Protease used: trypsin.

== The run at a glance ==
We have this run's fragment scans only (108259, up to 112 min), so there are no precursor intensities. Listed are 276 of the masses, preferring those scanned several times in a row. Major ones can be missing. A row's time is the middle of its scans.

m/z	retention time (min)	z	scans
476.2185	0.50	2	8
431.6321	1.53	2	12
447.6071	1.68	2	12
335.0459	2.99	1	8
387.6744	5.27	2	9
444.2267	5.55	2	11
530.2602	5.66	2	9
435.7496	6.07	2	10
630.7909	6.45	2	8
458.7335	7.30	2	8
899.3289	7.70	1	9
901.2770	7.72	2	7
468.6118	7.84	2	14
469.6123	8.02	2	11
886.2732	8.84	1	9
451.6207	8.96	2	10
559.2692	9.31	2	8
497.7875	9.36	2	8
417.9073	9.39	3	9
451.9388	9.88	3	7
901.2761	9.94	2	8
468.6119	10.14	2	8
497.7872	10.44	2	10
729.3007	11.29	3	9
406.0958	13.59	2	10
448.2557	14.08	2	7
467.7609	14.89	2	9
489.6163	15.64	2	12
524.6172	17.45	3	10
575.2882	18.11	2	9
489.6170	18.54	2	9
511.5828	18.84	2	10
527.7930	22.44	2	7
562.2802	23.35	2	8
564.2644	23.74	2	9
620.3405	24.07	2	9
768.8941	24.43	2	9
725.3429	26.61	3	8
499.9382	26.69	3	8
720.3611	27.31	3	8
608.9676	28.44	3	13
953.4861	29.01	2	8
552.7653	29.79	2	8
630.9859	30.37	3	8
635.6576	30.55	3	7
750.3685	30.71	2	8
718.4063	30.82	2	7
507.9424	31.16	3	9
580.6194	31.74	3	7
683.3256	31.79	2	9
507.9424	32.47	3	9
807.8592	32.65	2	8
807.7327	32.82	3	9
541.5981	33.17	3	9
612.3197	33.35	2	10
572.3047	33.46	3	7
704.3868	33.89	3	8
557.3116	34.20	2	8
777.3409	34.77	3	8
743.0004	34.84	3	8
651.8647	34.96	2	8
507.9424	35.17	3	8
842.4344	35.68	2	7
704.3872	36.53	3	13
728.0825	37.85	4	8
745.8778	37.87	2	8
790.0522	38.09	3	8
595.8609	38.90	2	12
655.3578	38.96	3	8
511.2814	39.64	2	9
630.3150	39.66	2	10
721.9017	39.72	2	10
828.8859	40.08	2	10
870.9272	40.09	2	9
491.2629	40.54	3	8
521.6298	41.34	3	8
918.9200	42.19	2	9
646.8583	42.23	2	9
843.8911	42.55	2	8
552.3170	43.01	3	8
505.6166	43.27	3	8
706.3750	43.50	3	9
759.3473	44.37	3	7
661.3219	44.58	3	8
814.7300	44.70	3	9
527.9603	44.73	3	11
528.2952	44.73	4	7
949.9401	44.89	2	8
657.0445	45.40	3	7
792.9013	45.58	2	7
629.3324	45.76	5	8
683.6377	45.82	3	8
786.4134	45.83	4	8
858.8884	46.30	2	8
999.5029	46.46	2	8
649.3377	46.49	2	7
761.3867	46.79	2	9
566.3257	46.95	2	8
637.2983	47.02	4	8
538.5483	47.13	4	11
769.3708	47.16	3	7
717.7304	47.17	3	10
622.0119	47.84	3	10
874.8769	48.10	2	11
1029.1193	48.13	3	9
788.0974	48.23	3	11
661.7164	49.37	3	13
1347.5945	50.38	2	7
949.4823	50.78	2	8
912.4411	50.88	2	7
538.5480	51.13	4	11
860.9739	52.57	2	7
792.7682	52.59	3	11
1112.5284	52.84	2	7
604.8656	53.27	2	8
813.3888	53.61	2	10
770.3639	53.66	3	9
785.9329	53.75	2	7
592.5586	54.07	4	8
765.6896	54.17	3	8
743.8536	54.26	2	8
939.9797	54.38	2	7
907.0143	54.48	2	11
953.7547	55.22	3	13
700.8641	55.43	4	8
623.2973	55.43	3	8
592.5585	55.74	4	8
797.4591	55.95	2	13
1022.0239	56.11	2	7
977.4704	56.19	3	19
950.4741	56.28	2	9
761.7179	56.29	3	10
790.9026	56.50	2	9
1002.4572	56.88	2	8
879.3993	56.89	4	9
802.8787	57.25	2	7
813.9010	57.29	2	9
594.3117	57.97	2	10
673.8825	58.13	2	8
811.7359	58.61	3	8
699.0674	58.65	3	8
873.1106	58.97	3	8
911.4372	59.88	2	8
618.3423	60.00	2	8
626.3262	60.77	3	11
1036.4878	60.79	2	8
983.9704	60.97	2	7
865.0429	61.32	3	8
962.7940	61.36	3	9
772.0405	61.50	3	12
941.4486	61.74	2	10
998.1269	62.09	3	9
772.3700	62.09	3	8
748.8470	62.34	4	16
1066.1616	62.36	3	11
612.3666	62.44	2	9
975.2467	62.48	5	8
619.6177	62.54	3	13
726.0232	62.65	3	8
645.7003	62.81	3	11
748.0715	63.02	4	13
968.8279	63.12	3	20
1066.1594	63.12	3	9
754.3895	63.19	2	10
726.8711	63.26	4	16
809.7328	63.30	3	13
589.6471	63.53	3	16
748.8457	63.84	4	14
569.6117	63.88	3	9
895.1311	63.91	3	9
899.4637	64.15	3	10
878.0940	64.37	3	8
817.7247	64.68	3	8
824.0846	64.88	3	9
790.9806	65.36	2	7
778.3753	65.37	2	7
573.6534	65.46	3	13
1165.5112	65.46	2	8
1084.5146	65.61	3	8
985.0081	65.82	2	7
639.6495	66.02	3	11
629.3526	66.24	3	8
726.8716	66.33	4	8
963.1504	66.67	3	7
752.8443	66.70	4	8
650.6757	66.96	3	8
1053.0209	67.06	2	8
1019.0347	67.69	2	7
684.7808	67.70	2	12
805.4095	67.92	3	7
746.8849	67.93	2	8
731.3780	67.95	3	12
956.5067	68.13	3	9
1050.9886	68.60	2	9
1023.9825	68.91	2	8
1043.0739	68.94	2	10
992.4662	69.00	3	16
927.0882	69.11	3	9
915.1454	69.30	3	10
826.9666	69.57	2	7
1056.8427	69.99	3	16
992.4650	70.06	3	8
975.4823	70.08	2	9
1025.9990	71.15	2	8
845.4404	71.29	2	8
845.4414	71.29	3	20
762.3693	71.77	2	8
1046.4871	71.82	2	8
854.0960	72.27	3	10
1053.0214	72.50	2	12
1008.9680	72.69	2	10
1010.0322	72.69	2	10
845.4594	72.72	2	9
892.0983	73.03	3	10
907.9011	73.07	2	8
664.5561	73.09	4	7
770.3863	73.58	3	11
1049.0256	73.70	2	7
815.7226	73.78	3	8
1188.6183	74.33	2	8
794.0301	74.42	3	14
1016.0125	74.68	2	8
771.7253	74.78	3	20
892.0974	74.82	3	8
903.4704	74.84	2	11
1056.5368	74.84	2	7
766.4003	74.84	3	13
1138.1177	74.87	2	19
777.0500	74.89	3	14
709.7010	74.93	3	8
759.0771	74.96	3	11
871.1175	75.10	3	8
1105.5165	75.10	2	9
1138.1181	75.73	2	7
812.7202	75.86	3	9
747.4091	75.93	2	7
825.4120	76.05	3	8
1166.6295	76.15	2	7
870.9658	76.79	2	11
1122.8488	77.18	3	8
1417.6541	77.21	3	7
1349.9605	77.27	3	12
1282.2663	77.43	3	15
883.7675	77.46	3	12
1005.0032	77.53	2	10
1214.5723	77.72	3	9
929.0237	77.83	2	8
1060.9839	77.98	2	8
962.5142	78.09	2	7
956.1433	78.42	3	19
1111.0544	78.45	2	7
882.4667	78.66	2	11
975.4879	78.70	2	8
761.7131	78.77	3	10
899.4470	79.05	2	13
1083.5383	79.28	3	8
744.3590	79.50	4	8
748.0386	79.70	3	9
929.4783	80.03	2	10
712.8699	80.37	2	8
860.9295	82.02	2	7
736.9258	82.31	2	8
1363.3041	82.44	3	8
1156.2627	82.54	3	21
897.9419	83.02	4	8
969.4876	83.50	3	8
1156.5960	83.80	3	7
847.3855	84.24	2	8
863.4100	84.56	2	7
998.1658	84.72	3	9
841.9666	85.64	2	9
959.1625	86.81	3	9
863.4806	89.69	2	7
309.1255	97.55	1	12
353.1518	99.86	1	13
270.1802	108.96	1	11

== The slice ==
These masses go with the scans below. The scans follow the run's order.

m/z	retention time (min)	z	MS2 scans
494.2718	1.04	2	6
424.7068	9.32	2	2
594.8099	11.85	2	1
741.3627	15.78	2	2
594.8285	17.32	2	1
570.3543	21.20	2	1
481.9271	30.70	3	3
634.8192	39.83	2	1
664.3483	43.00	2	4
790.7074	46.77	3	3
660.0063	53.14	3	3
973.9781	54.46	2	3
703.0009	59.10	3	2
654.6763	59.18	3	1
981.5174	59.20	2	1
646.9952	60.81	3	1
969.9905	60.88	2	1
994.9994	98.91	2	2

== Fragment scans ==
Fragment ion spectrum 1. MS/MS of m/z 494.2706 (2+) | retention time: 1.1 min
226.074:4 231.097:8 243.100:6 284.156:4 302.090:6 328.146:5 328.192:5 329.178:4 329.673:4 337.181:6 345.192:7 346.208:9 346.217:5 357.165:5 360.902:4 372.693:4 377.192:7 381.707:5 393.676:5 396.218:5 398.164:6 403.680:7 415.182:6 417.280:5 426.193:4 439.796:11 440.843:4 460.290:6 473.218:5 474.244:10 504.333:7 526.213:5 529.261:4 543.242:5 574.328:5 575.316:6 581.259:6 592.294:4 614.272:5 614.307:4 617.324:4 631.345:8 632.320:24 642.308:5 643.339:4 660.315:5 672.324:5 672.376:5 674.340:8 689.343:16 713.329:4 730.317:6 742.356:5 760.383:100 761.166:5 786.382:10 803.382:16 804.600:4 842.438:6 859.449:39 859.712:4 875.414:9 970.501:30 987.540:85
Peak annotations: 346.208 y(3) +QAK, 689.343 y(6) +DDI, 760.383 y(7) +A, 859.449 y(8) +V, 529.261 b(5), 329.178 y(3)-NH3, 672.324 y(6)-NH3, 377.192 b(7)-NH3(2+), 987.540 precursor, 415.182 ADDI internal
Best hit: KVADDIQAK, near certain

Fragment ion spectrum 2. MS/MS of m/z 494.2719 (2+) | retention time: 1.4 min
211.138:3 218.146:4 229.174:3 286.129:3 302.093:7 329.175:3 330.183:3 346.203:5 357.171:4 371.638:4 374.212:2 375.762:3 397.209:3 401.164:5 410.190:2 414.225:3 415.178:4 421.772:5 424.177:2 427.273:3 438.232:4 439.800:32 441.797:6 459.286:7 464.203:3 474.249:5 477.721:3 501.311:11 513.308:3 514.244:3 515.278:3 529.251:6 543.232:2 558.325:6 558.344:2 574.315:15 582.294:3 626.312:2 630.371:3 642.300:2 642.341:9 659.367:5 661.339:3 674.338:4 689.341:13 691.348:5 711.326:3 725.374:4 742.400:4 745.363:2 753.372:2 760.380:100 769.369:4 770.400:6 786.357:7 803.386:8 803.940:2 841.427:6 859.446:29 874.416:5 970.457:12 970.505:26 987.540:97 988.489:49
Same precursor as scan 1 and at about the same time. Recurring here: that scan's b(5), y(3), y(6), y(7) and y(8).
Peak annotations: 218.146 y(2) +AK, 346.203 y(3) +Q, 459.286 y(4) +I, 574.315 y(5) +D, 689.341 y(6) +D, 760.380 y(7) +A, 859.446 y(8) +V, 414.225 b(4), 529.251 b(5) +D, 642.341 b(6) +I, 770.400 b(7) +Q, 841.427 b(8) +A, 329.175 y(3)-NH3, 397.209 b(4)-NH3, 753.372 b(7)-NH3, 742.400 a(7), 987.540 precursor, 357.171 DIQ internal, 401.164 VADD internal, 415.178 ADDI internal
Best hit: KVADDIQAK, near certain

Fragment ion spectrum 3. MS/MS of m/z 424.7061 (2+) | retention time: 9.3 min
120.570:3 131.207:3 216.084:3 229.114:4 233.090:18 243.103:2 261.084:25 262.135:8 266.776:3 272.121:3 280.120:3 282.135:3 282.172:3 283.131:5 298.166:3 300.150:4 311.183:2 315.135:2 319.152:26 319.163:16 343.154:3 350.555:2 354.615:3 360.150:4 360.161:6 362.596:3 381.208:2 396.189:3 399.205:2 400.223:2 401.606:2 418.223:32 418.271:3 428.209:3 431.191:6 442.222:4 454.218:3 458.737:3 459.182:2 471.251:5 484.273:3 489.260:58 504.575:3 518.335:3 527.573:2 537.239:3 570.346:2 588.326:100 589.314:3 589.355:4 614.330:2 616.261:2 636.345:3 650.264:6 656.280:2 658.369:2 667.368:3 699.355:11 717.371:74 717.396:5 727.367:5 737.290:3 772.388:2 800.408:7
Peak annotations: 262.135 y(2) +DK, 319.163 y(3) +G, 418.223 y(4) +V, 489.260 y(5) +A, 588.326 y(6) +V, 717.371 y(7) +E, 261.084 b(2) +ME, 360.161 b(3) +V, 431.191 b(4) +A, 400.223 y(4)-H2O, 471.251 y(5)-H2O, 699.355 y(7)-H2O, 233.090 a(2), 229.114 EV internal, 272.121 VGD internal, 300.150 EVA internal, 343.154 AVGD internal
Best hit: MEVAVGDK, near certain

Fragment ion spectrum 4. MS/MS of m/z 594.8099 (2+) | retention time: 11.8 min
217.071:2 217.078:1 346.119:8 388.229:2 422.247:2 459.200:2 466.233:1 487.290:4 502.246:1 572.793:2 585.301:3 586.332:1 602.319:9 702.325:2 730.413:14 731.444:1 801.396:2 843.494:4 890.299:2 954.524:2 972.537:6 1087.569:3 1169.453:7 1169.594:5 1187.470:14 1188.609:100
Peak annotations: 388.229 y(3) +NVR, 487.290 y(4) +V, 602.319 y(5) +D, 730.413 y(6) +K, 843.494 y(7) +L, 422.247 y(7)(2+), 972.537 y(8) +E, 1087.569 y(9) +D, 217.078 b(2) +TD, 346.119 b(3) +E, 459.200 b(4) +L, 702.325 b(6) +KD, 801.396 b(7) +V, 585.301 y(5)-NH3, 954.524 y(8)-H2O, 1188.609 precursor
Best hit: TDELKDVNVR, near certain

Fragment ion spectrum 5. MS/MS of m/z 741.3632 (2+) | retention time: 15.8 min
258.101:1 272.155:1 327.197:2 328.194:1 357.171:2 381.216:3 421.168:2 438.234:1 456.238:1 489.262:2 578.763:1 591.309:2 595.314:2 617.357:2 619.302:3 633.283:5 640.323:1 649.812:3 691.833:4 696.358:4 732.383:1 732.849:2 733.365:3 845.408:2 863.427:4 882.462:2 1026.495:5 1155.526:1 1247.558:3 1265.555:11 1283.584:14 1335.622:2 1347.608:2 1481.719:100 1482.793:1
Peak annotations: 489.262 y(4), 617.357 y(5) +K, 732.383 y(6) +D, 863.427 y(7) +M, 1026.495 y(8) +Y, 1155.526 y(9) +E, 1283.584 y(10) +Q, 691.833 y(11)(2+) +V, 327.197 b(3) +VVQ, 456.238 b(4) +E, 619.302 b(5) +Y, 1335.622 b(11), 845.408 y(7)-H2O, 1265.555 y(10)-H2O, 633.283 y(10)-H2O(2+), 438.234 b(4)-H2O, 591.309 a(5), 732.849 precursor-NH3(2+), 1481.719 precursor, 421.168 QEY internal
Best hit: VVQEYMDKVNEK, near certain

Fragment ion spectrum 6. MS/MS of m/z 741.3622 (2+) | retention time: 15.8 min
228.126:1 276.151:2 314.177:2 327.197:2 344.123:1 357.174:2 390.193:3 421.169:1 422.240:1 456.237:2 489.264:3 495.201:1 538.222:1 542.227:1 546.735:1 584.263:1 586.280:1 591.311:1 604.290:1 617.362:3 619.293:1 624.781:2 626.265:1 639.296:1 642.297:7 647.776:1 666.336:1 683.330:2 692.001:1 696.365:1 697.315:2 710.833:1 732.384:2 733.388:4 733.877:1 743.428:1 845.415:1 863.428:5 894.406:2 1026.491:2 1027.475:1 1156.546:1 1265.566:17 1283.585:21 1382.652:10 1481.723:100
The same precursor as scan 5 and at about the same time. The peaks in common include that scan's b(4), b(5), y(4), y(5), y(6), y(7), y(8) and y(10).
Peak annotations: 276.151 y(2) +EK, 390.193 y(3) +N, 489.264 y(4) +V, 617.362 y(5) +K, 732.384 y(6) +D, 863.428 y(7) +M, 1026.491 y(8) +Y, 1283.585 y(10) +QE, 642.297 y(10)(2+), 1382.652 y(11) +V, 327.197 b(3) +VVQ, 456.237 b(4) +E, 619.293 b(5) +Y, 845.415 y(7)-H2O, 1265.566 y(10)-H2O, 683.330 y(11)-NH3(2+), 591.311 a(5), 1481.723 precursor, 357.174 VQE internal, 421.169 QEY internal
Best hit: VVQEYMDKVNEK, near certain

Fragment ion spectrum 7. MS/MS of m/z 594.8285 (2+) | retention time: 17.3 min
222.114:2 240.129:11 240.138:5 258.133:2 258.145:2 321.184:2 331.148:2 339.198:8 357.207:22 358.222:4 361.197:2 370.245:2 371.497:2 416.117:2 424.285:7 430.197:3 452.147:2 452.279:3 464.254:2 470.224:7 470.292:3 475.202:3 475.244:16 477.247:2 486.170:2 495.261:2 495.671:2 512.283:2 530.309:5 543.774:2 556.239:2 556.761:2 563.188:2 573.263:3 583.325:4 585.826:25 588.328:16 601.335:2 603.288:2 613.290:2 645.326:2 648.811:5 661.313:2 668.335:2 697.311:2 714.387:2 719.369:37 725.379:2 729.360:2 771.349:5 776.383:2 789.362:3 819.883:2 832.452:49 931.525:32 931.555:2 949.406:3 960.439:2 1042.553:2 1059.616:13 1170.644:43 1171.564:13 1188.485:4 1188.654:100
Peak annotations: 475.244 y(5), 588.328 y(6) +I, 719.369 y(7) +M, 832.452 y(8) +I, 931.525 y(9) +V, 1059.616 y(10) +K, 530.309 y(10)(2+), 258.145 b(2) +EK, 357.207 b(3) +V, 470.292 b(4) +I, 601.335 b(5) +M, 1042.553 b(10), 240.138 b(2)-H2O, 339.198 b(3)-H2O, 452.279 b(4)-H2O, 583.325 b(5)-H2O, 477.247 b(9)-H2O(2+), 585.826 precursor-H2O(2+), 1188.654 precursor
Best hit: EKVIMIEAGAK, near certain

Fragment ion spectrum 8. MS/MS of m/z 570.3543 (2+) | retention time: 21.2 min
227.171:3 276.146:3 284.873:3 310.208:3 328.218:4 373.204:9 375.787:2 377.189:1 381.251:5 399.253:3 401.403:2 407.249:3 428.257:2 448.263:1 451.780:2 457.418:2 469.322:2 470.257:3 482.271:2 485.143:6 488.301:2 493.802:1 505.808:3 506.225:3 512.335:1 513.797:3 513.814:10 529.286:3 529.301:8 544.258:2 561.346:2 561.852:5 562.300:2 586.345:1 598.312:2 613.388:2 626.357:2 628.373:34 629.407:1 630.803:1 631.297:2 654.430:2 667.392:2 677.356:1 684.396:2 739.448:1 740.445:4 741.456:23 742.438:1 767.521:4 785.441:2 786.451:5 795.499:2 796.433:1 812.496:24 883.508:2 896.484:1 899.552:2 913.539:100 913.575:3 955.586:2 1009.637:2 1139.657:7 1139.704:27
Peak annotations: 373.204 y(3) +PEK, 529.301 y(4) +R, 628.373 y(5) +V, 741.456 y(6) +I, 812.496 y(7) +A, 913.539 y(8) +T, 513.814 y(9)(2+) +I, 227.171 b(2) +LI, 328.218 b(3) +T, 399.253 b(4) +A, 512.335 b(5) +I, 767.521 b(7) +VR, 448.263 y(8)-H2O(2+), 310.208 b(3)-H2O, 381.251 b(4)-H2O, 488.301 b(9)-H2O(2+), 561.346 precursor-H2O(2+), 561.852 precursor-NH3(2+), 1139.704 precursor, 482.271 VRPE internal
Best hit: LITAIVRPEK, near certain

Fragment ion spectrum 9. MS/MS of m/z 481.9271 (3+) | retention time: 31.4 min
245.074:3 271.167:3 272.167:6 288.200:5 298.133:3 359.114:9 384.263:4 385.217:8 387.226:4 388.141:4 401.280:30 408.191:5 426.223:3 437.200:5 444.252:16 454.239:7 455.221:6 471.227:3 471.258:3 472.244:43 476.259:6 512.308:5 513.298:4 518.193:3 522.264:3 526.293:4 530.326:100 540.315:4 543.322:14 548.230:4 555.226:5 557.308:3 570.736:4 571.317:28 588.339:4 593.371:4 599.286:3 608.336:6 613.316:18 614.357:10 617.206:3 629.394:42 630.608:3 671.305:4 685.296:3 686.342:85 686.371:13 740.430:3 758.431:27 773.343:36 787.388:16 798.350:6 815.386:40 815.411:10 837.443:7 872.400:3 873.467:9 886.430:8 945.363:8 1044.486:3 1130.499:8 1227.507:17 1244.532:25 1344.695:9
Peak annotations: 288.200 y(2) +IR, 401.280 y(3) +I, 530.326 y(4) +E, 629.394 y(5) +V, 758.431 y(6) +E, 873.467 y(7) +D, 385.217 b(3) +RVE, 472.244 b(4) +S, 571.317 b(5) +V, 686.342 b(6) +D, 815.386 b(7) +E, 408.191 b(7)(2+), 522.264 b(9)(2+) +VE, 384.263 y(3)-NH3, 512.308 y(4)-H2O, 513.298 y(4)-NH3, 740.430 y(6)-H2O, 454.239 b(4)-H2O, 455.221 b(4)-NH3, 798.350 b(7)-NH3, 444.252 a(4), 543.322 a(5), 787.388 a(7), 476.259 precursor-NH3(3+), 245.074 DE internal
Best hit: RVESVDEVEIIR, near certain

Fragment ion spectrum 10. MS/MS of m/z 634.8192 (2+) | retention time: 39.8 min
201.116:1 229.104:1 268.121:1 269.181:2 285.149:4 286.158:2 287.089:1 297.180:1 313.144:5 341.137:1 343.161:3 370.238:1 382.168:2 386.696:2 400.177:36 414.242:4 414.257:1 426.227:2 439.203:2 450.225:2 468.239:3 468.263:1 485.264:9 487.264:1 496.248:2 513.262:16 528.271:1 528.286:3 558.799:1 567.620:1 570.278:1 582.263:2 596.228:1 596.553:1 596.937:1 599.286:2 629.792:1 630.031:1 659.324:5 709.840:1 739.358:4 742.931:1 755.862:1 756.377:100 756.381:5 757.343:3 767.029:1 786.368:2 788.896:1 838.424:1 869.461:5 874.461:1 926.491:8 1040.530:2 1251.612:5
Peak annotations: 414.242 y(4), 528.286 y(5) +N, 659.324 y(6) +M, 756.381 y(7) +P, 869.461 y(8) +L, 926.491 y(9) +G, 1040.530 y(10) +N, 343.161 b(3) +DIN, 400.177 b(4) +G, 513.262 b(5) +L, 739.358 y(7)-NH3, 382.168 b(4)-H2O, 496.248 b(5)-NH3, 582.263 PMNPAA internal
Best hit: DINGLPMNPAAR, near certain

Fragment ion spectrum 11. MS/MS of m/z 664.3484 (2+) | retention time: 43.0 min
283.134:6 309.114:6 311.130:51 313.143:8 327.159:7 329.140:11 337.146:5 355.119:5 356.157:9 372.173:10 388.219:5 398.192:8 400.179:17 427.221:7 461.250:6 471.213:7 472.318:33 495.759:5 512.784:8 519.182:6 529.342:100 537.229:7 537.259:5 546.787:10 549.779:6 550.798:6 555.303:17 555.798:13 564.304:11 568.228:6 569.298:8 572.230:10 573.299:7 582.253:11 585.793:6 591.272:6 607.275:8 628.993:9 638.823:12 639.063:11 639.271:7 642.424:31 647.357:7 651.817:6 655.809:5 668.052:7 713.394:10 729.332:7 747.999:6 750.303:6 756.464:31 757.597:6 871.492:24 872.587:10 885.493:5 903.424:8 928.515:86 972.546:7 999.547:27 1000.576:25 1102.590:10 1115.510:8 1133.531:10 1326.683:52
Peak annotations: 472.318 y(4), 529.342 y(5) +G, 642.424 y(6) +I, 756.464 y(7) +N, 871.492 y(8) +D, 928.515 y(9) +G, 999.547 y(10) +A, 564.304 y(11)(2+) +Q, 329.140 b(3) +EAQ, 400.179 b(4) +A, 572.230 b(6) +GD, 555.303 y(11)-H2O(2+), 555.798 y(11)-NH3(2+), 311.130 b(3)-H2O
Best hit: EAQAGDNIGALLR, near certain

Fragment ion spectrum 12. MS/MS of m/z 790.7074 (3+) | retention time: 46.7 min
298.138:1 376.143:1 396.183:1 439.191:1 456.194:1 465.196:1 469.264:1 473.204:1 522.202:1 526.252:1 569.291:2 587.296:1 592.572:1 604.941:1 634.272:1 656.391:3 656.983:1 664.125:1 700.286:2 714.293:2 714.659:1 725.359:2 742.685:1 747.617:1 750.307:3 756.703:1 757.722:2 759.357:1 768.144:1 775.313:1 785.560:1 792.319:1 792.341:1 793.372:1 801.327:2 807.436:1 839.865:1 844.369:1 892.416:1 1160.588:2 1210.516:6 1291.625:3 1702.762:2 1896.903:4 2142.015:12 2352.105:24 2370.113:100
Peak annotations: 656.391 y(6), 1160.588 y(11), 1291.625 y(12) +M, 892.416 y(16)(2+), 1896.903 y(17) +L, 2142.015 y(20) +ASS, 587.296 b(6), 1210.516 b(11), 634.272 b(12)(2+) +G, 714.293 b(13)(2+) +C[+57.0215], 801.327 b(15)(2+) +SS, 569.291 b(6)-H2O, 792.319 b(15)-H2O(2+), 2370.113 precursor
Best hit: EVASSLHMSHMGC[+57.0215]SSLPEALVK, very likely

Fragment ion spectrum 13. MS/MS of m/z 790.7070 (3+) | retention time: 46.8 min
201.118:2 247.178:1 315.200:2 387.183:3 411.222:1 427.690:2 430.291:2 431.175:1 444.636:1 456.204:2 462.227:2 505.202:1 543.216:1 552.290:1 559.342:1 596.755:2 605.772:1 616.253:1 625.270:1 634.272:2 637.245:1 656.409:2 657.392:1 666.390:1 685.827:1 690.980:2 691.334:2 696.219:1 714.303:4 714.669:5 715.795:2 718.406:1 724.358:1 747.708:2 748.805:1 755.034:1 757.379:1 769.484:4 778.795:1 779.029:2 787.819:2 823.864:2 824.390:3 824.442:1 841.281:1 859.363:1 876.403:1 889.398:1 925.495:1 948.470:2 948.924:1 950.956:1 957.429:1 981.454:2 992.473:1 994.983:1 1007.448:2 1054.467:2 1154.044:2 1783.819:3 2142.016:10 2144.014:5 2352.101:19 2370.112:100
The same precursor as scan 12 and at about the same time. Recurring here: scan 12's b(12)(2+), b(13)(2+) and y(20).
Peak annotations: 559.342 y(5), 656.409 y(6) +P, 769.484 y(7) +L, 552.290 y(10)(2+) +C[+57.0215]SS, 1783.819 y(16), 992.473 y(18)(2+) +SL, 2142.016 y(20) +AS, 714.669 y(20)(3+), 387.183 b(4), 724.358 b(7) +SLH, 605.772 b(11)(2+), 634.272 b(12)(2+) +G, 714.303 b(13)(2+) +C[+57.0215], 456.204 b(5)-H2O, 596.755 b(11)-H2O(2+), 625.270 b(12)-H2O(2+), 748.805 b(14)-H2O(2+), 2370.112 precursor
Best hit: EVASSLHMSHMGC[+57.0215]SSLPEALVK, very likely

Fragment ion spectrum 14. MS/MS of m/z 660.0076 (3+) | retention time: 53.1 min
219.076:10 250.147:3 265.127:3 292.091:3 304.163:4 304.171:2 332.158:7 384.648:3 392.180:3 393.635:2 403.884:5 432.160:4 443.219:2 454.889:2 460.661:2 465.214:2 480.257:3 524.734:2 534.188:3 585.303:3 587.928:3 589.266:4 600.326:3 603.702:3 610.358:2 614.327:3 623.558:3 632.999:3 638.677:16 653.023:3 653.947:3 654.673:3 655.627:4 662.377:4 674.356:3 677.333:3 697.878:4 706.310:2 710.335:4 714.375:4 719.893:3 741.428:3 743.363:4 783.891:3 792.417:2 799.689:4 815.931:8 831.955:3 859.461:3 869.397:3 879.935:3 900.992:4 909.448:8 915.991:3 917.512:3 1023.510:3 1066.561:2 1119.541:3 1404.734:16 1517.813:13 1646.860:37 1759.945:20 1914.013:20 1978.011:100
Peak annotations: 909.448 y(8), 1023.510 y(9) +N, 674.356 y(12)(2+) +KPV, 1404.734 y(13) +G, 1517.813 y(14) +L, 1646.860 y(15) +E, 1759.945 y(16) +I, 915.991 y(17)(2+) +A, 219.076 b(2) +M[+15.9949]A, 332.158 b(3) +I, 304.171 a(3), 638.677 precursor-CH4SO(3+), 1978.011 precursor
Best hit: M[+15.9949]AIELGKPVNPNLHVGIC[+57.0215], likely

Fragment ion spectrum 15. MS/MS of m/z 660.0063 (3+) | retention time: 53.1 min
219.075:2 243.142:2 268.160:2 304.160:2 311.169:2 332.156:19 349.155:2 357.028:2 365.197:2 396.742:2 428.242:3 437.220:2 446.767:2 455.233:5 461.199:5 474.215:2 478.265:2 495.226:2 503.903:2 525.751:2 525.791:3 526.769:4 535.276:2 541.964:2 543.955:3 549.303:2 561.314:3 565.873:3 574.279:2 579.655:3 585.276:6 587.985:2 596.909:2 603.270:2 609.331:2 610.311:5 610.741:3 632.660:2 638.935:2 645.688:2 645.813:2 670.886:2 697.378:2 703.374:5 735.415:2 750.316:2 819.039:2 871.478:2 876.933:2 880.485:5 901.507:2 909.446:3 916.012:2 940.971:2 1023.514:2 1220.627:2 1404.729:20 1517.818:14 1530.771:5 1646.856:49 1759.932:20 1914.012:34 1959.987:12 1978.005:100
Peak annotations: 349.155 y(3) +GIC[+57.0215], 585.276 y(5) +HV, 909.446 y(8) +PNL, 455.233 y(8)(2+), 1023.514 y(9) +N, 610.311 y(11)(2+) +PV, 1404.729 y(13) +GK, 1517.818 y(14) +L, 1646.856 y(15) +E, 1759.932 y(16) +I, 880.485 y(16)(2+), 916.012 y(17)(2+) +A, 219.075 b(2) +M[+15.9949]A, 332.156 b(3) +I, 461.199 b(4) +E, 574.279 b(5) +L, 478.265 b(9)(2+), 535.276 b(10)(2+) +N, 697.378 b(13)(2+) +PNL, 871.478 y(16)-H2O(2+), 526.769 b(10)-NH3(2+), 1978.005 precursor, 311.169 PVN internal, 561.314 PNLHV internal
Best hit: M[+15.9949]AIELGKPVNPNLHVGIC[+57.0215], near certain

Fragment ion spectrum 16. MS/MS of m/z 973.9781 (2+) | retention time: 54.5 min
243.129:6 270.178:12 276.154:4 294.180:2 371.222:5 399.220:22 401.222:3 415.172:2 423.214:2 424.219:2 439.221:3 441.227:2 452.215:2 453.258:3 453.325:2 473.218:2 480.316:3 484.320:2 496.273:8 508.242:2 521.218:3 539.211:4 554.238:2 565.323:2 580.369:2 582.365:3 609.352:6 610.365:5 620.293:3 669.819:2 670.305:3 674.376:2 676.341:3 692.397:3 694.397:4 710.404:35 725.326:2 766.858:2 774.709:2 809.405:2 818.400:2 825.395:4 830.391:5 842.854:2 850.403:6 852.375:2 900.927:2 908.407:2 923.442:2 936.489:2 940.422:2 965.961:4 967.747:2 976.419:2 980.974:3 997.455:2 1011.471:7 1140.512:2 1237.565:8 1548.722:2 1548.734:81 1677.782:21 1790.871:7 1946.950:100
Peak annotations: 276.154 y(2) +EK, 439.221 y(3) +Y, 554.238 y(4) +D, 825.395 y(7) +GTL, 940.422 y(8) +D, 1011.471 y(9) +A, 1140.512 y(10) +E, 1237.565 y(11) +P, 669.819 y(12)(2+) +T, 1548.734 y(14) +PI, 1677.782 y(15) +E, 1790.871 y(16) +I, 270.178 b(3) +GVI, 399.220 b(4) +E, 496.273 b(5) +P, 609.352 b(6) +I, 710.404 b(7) +T, 936.489 b(9) +PE, 830.391 y(15)-H2O(2+), 692.397 b(7)-H2O, 1946.950 precursor
Best hit: GVIEPITPEADGTLDYEK, near certain

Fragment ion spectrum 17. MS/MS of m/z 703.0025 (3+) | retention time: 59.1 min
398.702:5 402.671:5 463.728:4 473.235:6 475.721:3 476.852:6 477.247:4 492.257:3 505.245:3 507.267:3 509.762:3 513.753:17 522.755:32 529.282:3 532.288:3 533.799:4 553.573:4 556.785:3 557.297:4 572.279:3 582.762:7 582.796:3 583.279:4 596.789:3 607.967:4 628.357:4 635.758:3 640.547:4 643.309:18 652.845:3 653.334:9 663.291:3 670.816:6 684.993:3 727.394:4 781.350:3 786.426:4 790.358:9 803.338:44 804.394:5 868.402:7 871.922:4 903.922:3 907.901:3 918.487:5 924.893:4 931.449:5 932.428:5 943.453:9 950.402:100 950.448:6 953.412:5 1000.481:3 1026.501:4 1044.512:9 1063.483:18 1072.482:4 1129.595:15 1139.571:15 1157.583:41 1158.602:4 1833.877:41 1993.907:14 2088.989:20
Peak annotations: 643.309 y(5), 803.338 y(6) +C[+57.0215], 950.402 y(7) +F, 1063.483 y(8) +L, 582.762 y(9)(2+) +T, 1833.877 y(15), 1993.907 y(16) +C[+57.0215], 529.282 b(4), 727.394 b(6) +PT, 943.453 b(8) +SE, 1044.512 b(9) +T, 522.755 b(9)(2+), 1157.583 b(10) +L, 652.845 b(11)(2+) +F, 790.358 b(13)(2+) +C[+57.0215]D, 398.702 b(7)-H2O(2+), 463.728 b(8)-NH3(2+), 1026.501 b(9)-H2O, 513.753 b(9)-H2O(2+), 1139.571 b(10)-H2O, 781.350 b(13)-H2O(2+), 1129.595 a(10)
Best hit: LC[+57.0215]VRPTSETLFC[+57.0215]DFYAK, near certain

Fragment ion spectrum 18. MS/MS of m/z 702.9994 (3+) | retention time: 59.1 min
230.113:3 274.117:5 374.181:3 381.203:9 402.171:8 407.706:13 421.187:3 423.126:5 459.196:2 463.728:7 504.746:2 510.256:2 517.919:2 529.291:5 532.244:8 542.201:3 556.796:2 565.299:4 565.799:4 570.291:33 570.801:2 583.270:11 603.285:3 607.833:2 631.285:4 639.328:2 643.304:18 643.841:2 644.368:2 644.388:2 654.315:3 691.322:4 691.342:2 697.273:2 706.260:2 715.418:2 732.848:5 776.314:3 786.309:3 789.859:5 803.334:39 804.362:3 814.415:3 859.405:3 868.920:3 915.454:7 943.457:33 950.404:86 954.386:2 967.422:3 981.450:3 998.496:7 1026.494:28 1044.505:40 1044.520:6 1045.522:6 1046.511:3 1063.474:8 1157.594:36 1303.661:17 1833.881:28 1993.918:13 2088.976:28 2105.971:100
Same precursor as scan 17 and at about the same time. Recurring here: scan 17's b(9), b(10), y(5), y(6), y(7), y(8), y(15) and y(16).
Peak annotations: 643.304 y(5), 803.334 y(6) +C[+57.0215], 402.171 y(6)(2+), 950.404 y(7) +F, 1063.474 y(8) +L, 532.244 y(8)(2+), 789.859 y(13)(2+), 1833.881 y(15) +VR, 1993.918 y(16) +C[+57.0215], 274.117 b(2) +LC[+57.0215], 529.291 b(4) +VR, 814.415 b(7) +PTS, 407.706 b(7)(2+), 943.457 b(8) +E, 1044.520 b(9) +T, 1157.594 b(10) +L, 732.848 b(12)(2+) +FC[+57.0215], 786.309 y(6)-NH3, 859.405 y(14)-NH3(2+), 463.728 b(8)-NH3(2+), 1026.494 b(9)-H2O, 570.291 b(10)-H2O(2+), 570.801 b(10)-NH3(2+), 643.841 b(11)-H2O(2+), 421.187 LFC[+57.0215] internal, 1045.522 b(9) M+1
Best hit: LC[+57.0215]VRPTSETLFC[+57.0215]DFYAK, near certain

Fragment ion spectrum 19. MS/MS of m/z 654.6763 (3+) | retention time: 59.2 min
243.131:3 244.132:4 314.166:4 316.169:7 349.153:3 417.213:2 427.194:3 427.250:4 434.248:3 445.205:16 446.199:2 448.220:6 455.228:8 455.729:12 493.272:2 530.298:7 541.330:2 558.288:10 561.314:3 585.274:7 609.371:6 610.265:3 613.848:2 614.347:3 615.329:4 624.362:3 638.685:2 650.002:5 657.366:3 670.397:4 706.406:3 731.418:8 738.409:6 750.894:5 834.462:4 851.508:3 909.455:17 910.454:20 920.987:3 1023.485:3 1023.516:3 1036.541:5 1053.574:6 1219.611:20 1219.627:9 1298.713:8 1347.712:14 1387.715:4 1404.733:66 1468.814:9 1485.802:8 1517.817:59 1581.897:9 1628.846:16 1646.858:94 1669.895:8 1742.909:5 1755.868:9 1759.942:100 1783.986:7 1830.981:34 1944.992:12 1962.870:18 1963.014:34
Against scan 15, this peptide measures about 15.99 Da lighter. Shared peaks include that scan's y(5), y(8), y(8)(2+), y(9), y(13), y(14), y(15) and y(16). Moved by the same mass: that scan's b(3) to 316.169, b(4) to 445.205, b(5) to 558.288.
Peak annotations: 349.153 y(3) +GIC[+57.0215], 448.220 y(4) +V, 585.274 y(5) +H, 909.455 y(8) +PNL, 455.228 y(8)(2+), 1023.516 y(9) +N, 1219.627 y(11) +PV, 1347.712 y(12) +K, 1404.733 y(13) +G, 1517.817 y(14) +L, 1646.858 y(15) +E, 1759.942 y(16) +I, 1830.981 y(17) +A, 316.169 b(3) +MAI, 445.205 b(4) +E, 558.288 b(5) +L, 615.329 b(6) +G, 1053.574 b(10), 1783.986 b(17), 1387.715 y(13)-NH3, 750.894 y(14)-NH3(2+), 1628.846 y(15)-H2O, 1742.909 y(16)-NH3, 427.194 b(4)-H2O, 1036.541 b(10)-NH3, 417.213 a(4), 530.298 a(5), 243.131 IE internal, 427.250 AIEL internal, 561.314 PNLHV internal, 910.454 y(8) M+1
Best hit: MAIELGKPVNPNLHVGIC[+57.0215], near certain

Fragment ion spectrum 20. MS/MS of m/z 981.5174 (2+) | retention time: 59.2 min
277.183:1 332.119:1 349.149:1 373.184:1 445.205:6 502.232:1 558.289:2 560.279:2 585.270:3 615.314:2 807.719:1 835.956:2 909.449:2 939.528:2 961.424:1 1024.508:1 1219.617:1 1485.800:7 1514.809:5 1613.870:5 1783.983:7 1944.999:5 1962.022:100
The same neutral mass as scan 19, in a different charge state and at about the same time. Shared peaks include scan 19's b(4), b(5), b(6), b(17), y(3), y(5), y(8) and y(11).
Peak annotations: 349.149 y(3) +GIC[+57.0215], 585.270 y(5) +HV, 909.449 y(8) +PNL, 1219.617 y(11) +PVN, 445.205 b(4), 558.289 b(5) +L, 615.314 b(6) +G, 939.528 b(9) +KPV, 1514.809 b(14), 1613.870 b(15) +V, 835.956 b(16)(2+) +G, 1783.983 b(17) +I, 1962.022 precursor
Best hit: MAIELGKPVNPNLHVGIC[+57.0215], near certain

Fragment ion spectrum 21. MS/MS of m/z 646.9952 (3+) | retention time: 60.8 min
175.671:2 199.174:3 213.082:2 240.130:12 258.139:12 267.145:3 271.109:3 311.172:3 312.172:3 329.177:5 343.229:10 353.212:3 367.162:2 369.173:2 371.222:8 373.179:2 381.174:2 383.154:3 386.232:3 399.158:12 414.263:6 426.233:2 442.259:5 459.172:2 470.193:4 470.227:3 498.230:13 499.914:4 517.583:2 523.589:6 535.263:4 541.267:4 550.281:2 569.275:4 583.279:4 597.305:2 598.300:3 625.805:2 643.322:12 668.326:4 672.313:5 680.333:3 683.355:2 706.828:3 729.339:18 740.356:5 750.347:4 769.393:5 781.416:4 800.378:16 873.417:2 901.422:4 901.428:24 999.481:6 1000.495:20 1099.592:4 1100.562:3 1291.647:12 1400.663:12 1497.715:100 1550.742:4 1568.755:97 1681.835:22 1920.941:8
Peak annotations: 535.263 y(4), 672.313 y(5) +H, 729.339 y(6) +G, 800.378 y(7) +A, 901.428 y(8) +T, 1000.495 y(9) +V, 550.281 y(10)(2+) +V, 643.322 y(11)(2+) +W, 1400.663 y(12) +D, 1497.715 y(13) +P, 1568.755 y(14) +A, 1681.835 y(15) +I, 258.139 b(3) +GSL, 371.222 b(4) +I, 442.259 b(5) +A, 740.356 y(13)-H2O(2+), 1550.742 y(14)-H2O, 240.130 b(3)-H2O, 353.212 b(4)-H2O, 343.229 a(4), 329.177 VTAG internal, 498.230 PDWV internal
Best hit: GSLIAPDWVVTAGHC[+57.0215]ISR, near certain

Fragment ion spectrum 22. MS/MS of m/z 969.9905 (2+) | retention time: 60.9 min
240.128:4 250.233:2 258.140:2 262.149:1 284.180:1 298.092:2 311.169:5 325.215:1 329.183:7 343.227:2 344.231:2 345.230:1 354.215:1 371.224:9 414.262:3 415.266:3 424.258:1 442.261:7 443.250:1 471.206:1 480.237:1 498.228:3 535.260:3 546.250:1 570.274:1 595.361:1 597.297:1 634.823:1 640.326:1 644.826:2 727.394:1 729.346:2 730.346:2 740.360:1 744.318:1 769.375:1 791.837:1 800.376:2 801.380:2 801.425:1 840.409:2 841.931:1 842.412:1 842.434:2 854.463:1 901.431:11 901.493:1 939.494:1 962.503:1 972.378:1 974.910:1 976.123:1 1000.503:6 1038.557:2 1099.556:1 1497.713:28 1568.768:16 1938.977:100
The same neutral mass as scan 21, at another charge and at about the same time. Shared peaks include that scan's b(5), y(4), y(6), y(7), y(8), y(9), y(13) and y(14).
Peak annotations: 262.149 y(2) +SR, 535.260 y(4) +C[+57.0215]I, 729.346 y(6) +GH, 800.376 y(7) +A, 901.431 y(8) +T, 1000.503 y(9) +V, 1099.556 y(10) +V, 1497.713 y(13) +PDW, 1568.768 y(14) +A, 258.140 b(3) +GSL, 371.224 b(4) +I, 442.261 b(5) +A, 840.409 b(8) +PDW, 939.494 b(9) +V, 1038.557 b(10) +V, 634.823 y(11)-NH3(2+), 740.360 y(13)-H2O(2+), 240.128 b(3)-H2O, 424.258 b(5)-H2O, 1938.977 precursor, 498.228 PDWV internal, 597.297 PDWVV internal
Best hit: GSLIAPDWVVTAGHC[+57.0215]ISR, near certain

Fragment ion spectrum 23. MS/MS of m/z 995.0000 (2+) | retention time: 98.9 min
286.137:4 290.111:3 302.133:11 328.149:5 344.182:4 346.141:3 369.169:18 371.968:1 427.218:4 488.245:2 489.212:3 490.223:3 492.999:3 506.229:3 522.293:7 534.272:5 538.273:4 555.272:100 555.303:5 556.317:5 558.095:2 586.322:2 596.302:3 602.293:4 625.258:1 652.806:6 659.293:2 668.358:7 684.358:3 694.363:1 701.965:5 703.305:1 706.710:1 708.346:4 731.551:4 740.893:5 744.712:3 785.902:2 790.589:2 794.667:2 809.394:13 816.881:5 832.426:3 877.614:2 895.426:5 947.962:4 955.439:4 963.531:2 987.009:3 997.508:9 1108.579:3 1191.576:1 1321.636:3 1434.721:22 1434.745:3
Peak annotations: 302.133 y(3) +DPA, 555.272 y(6) +PGV, 668.358 y(7) +L, 895.426 b(7), 1321.636 b(11), 1434.721 b(12) +L, 602.293 b(5)-NH3, 328.149 PTE internal, 427.218 EVPT internal, 490.223 NFEV internal
Best hit: IPFFNFEVPTELPGVDPA, toss-up

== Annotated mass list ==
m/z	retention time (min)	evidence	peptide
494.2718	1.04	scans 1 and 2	KVADDIQAK
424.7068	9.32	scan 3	MEVAVGDK
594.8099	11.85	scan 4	TDELKDVNVR
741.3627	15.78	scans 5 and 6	VVQEYMDKVNEK
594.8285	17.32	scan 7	EKVIMIEAGAK
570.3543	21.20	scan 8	LITAIVRPEK
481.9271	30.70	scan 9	RVESVDEVEIIR
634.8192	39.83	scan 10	DINGLPMNPAAR
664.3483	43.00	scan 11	EAQAGDNIGALLR
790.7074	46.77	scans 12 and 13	EVASSLHMSHMGC[+57.0215]SSLPEALVK
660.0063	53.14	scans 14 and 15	M[+15.9949]AIELGKPVNPNLHVGIC[+57.0215]
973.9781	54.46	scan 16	GVIEPITPEADGTLDYEK
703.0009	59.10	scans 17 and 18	LC[+57.0215]VRPTSETLFC[+57.0215]DFYAK
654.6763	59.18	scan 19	MAIELGKPVNPNLHVGIC[+57.0215]
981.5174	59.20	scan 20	MAIELGKPVNPNLHVGIC[+57.0215]
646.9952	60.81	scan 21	GSLIAPDWVVTAGHC[+57.0215]ISR
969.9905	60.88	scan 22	GSLIAPDWVVTAGHC[+57.0215]ISR
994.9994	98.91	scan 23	IPFFNFEVPTELPGVDPA (uncertain)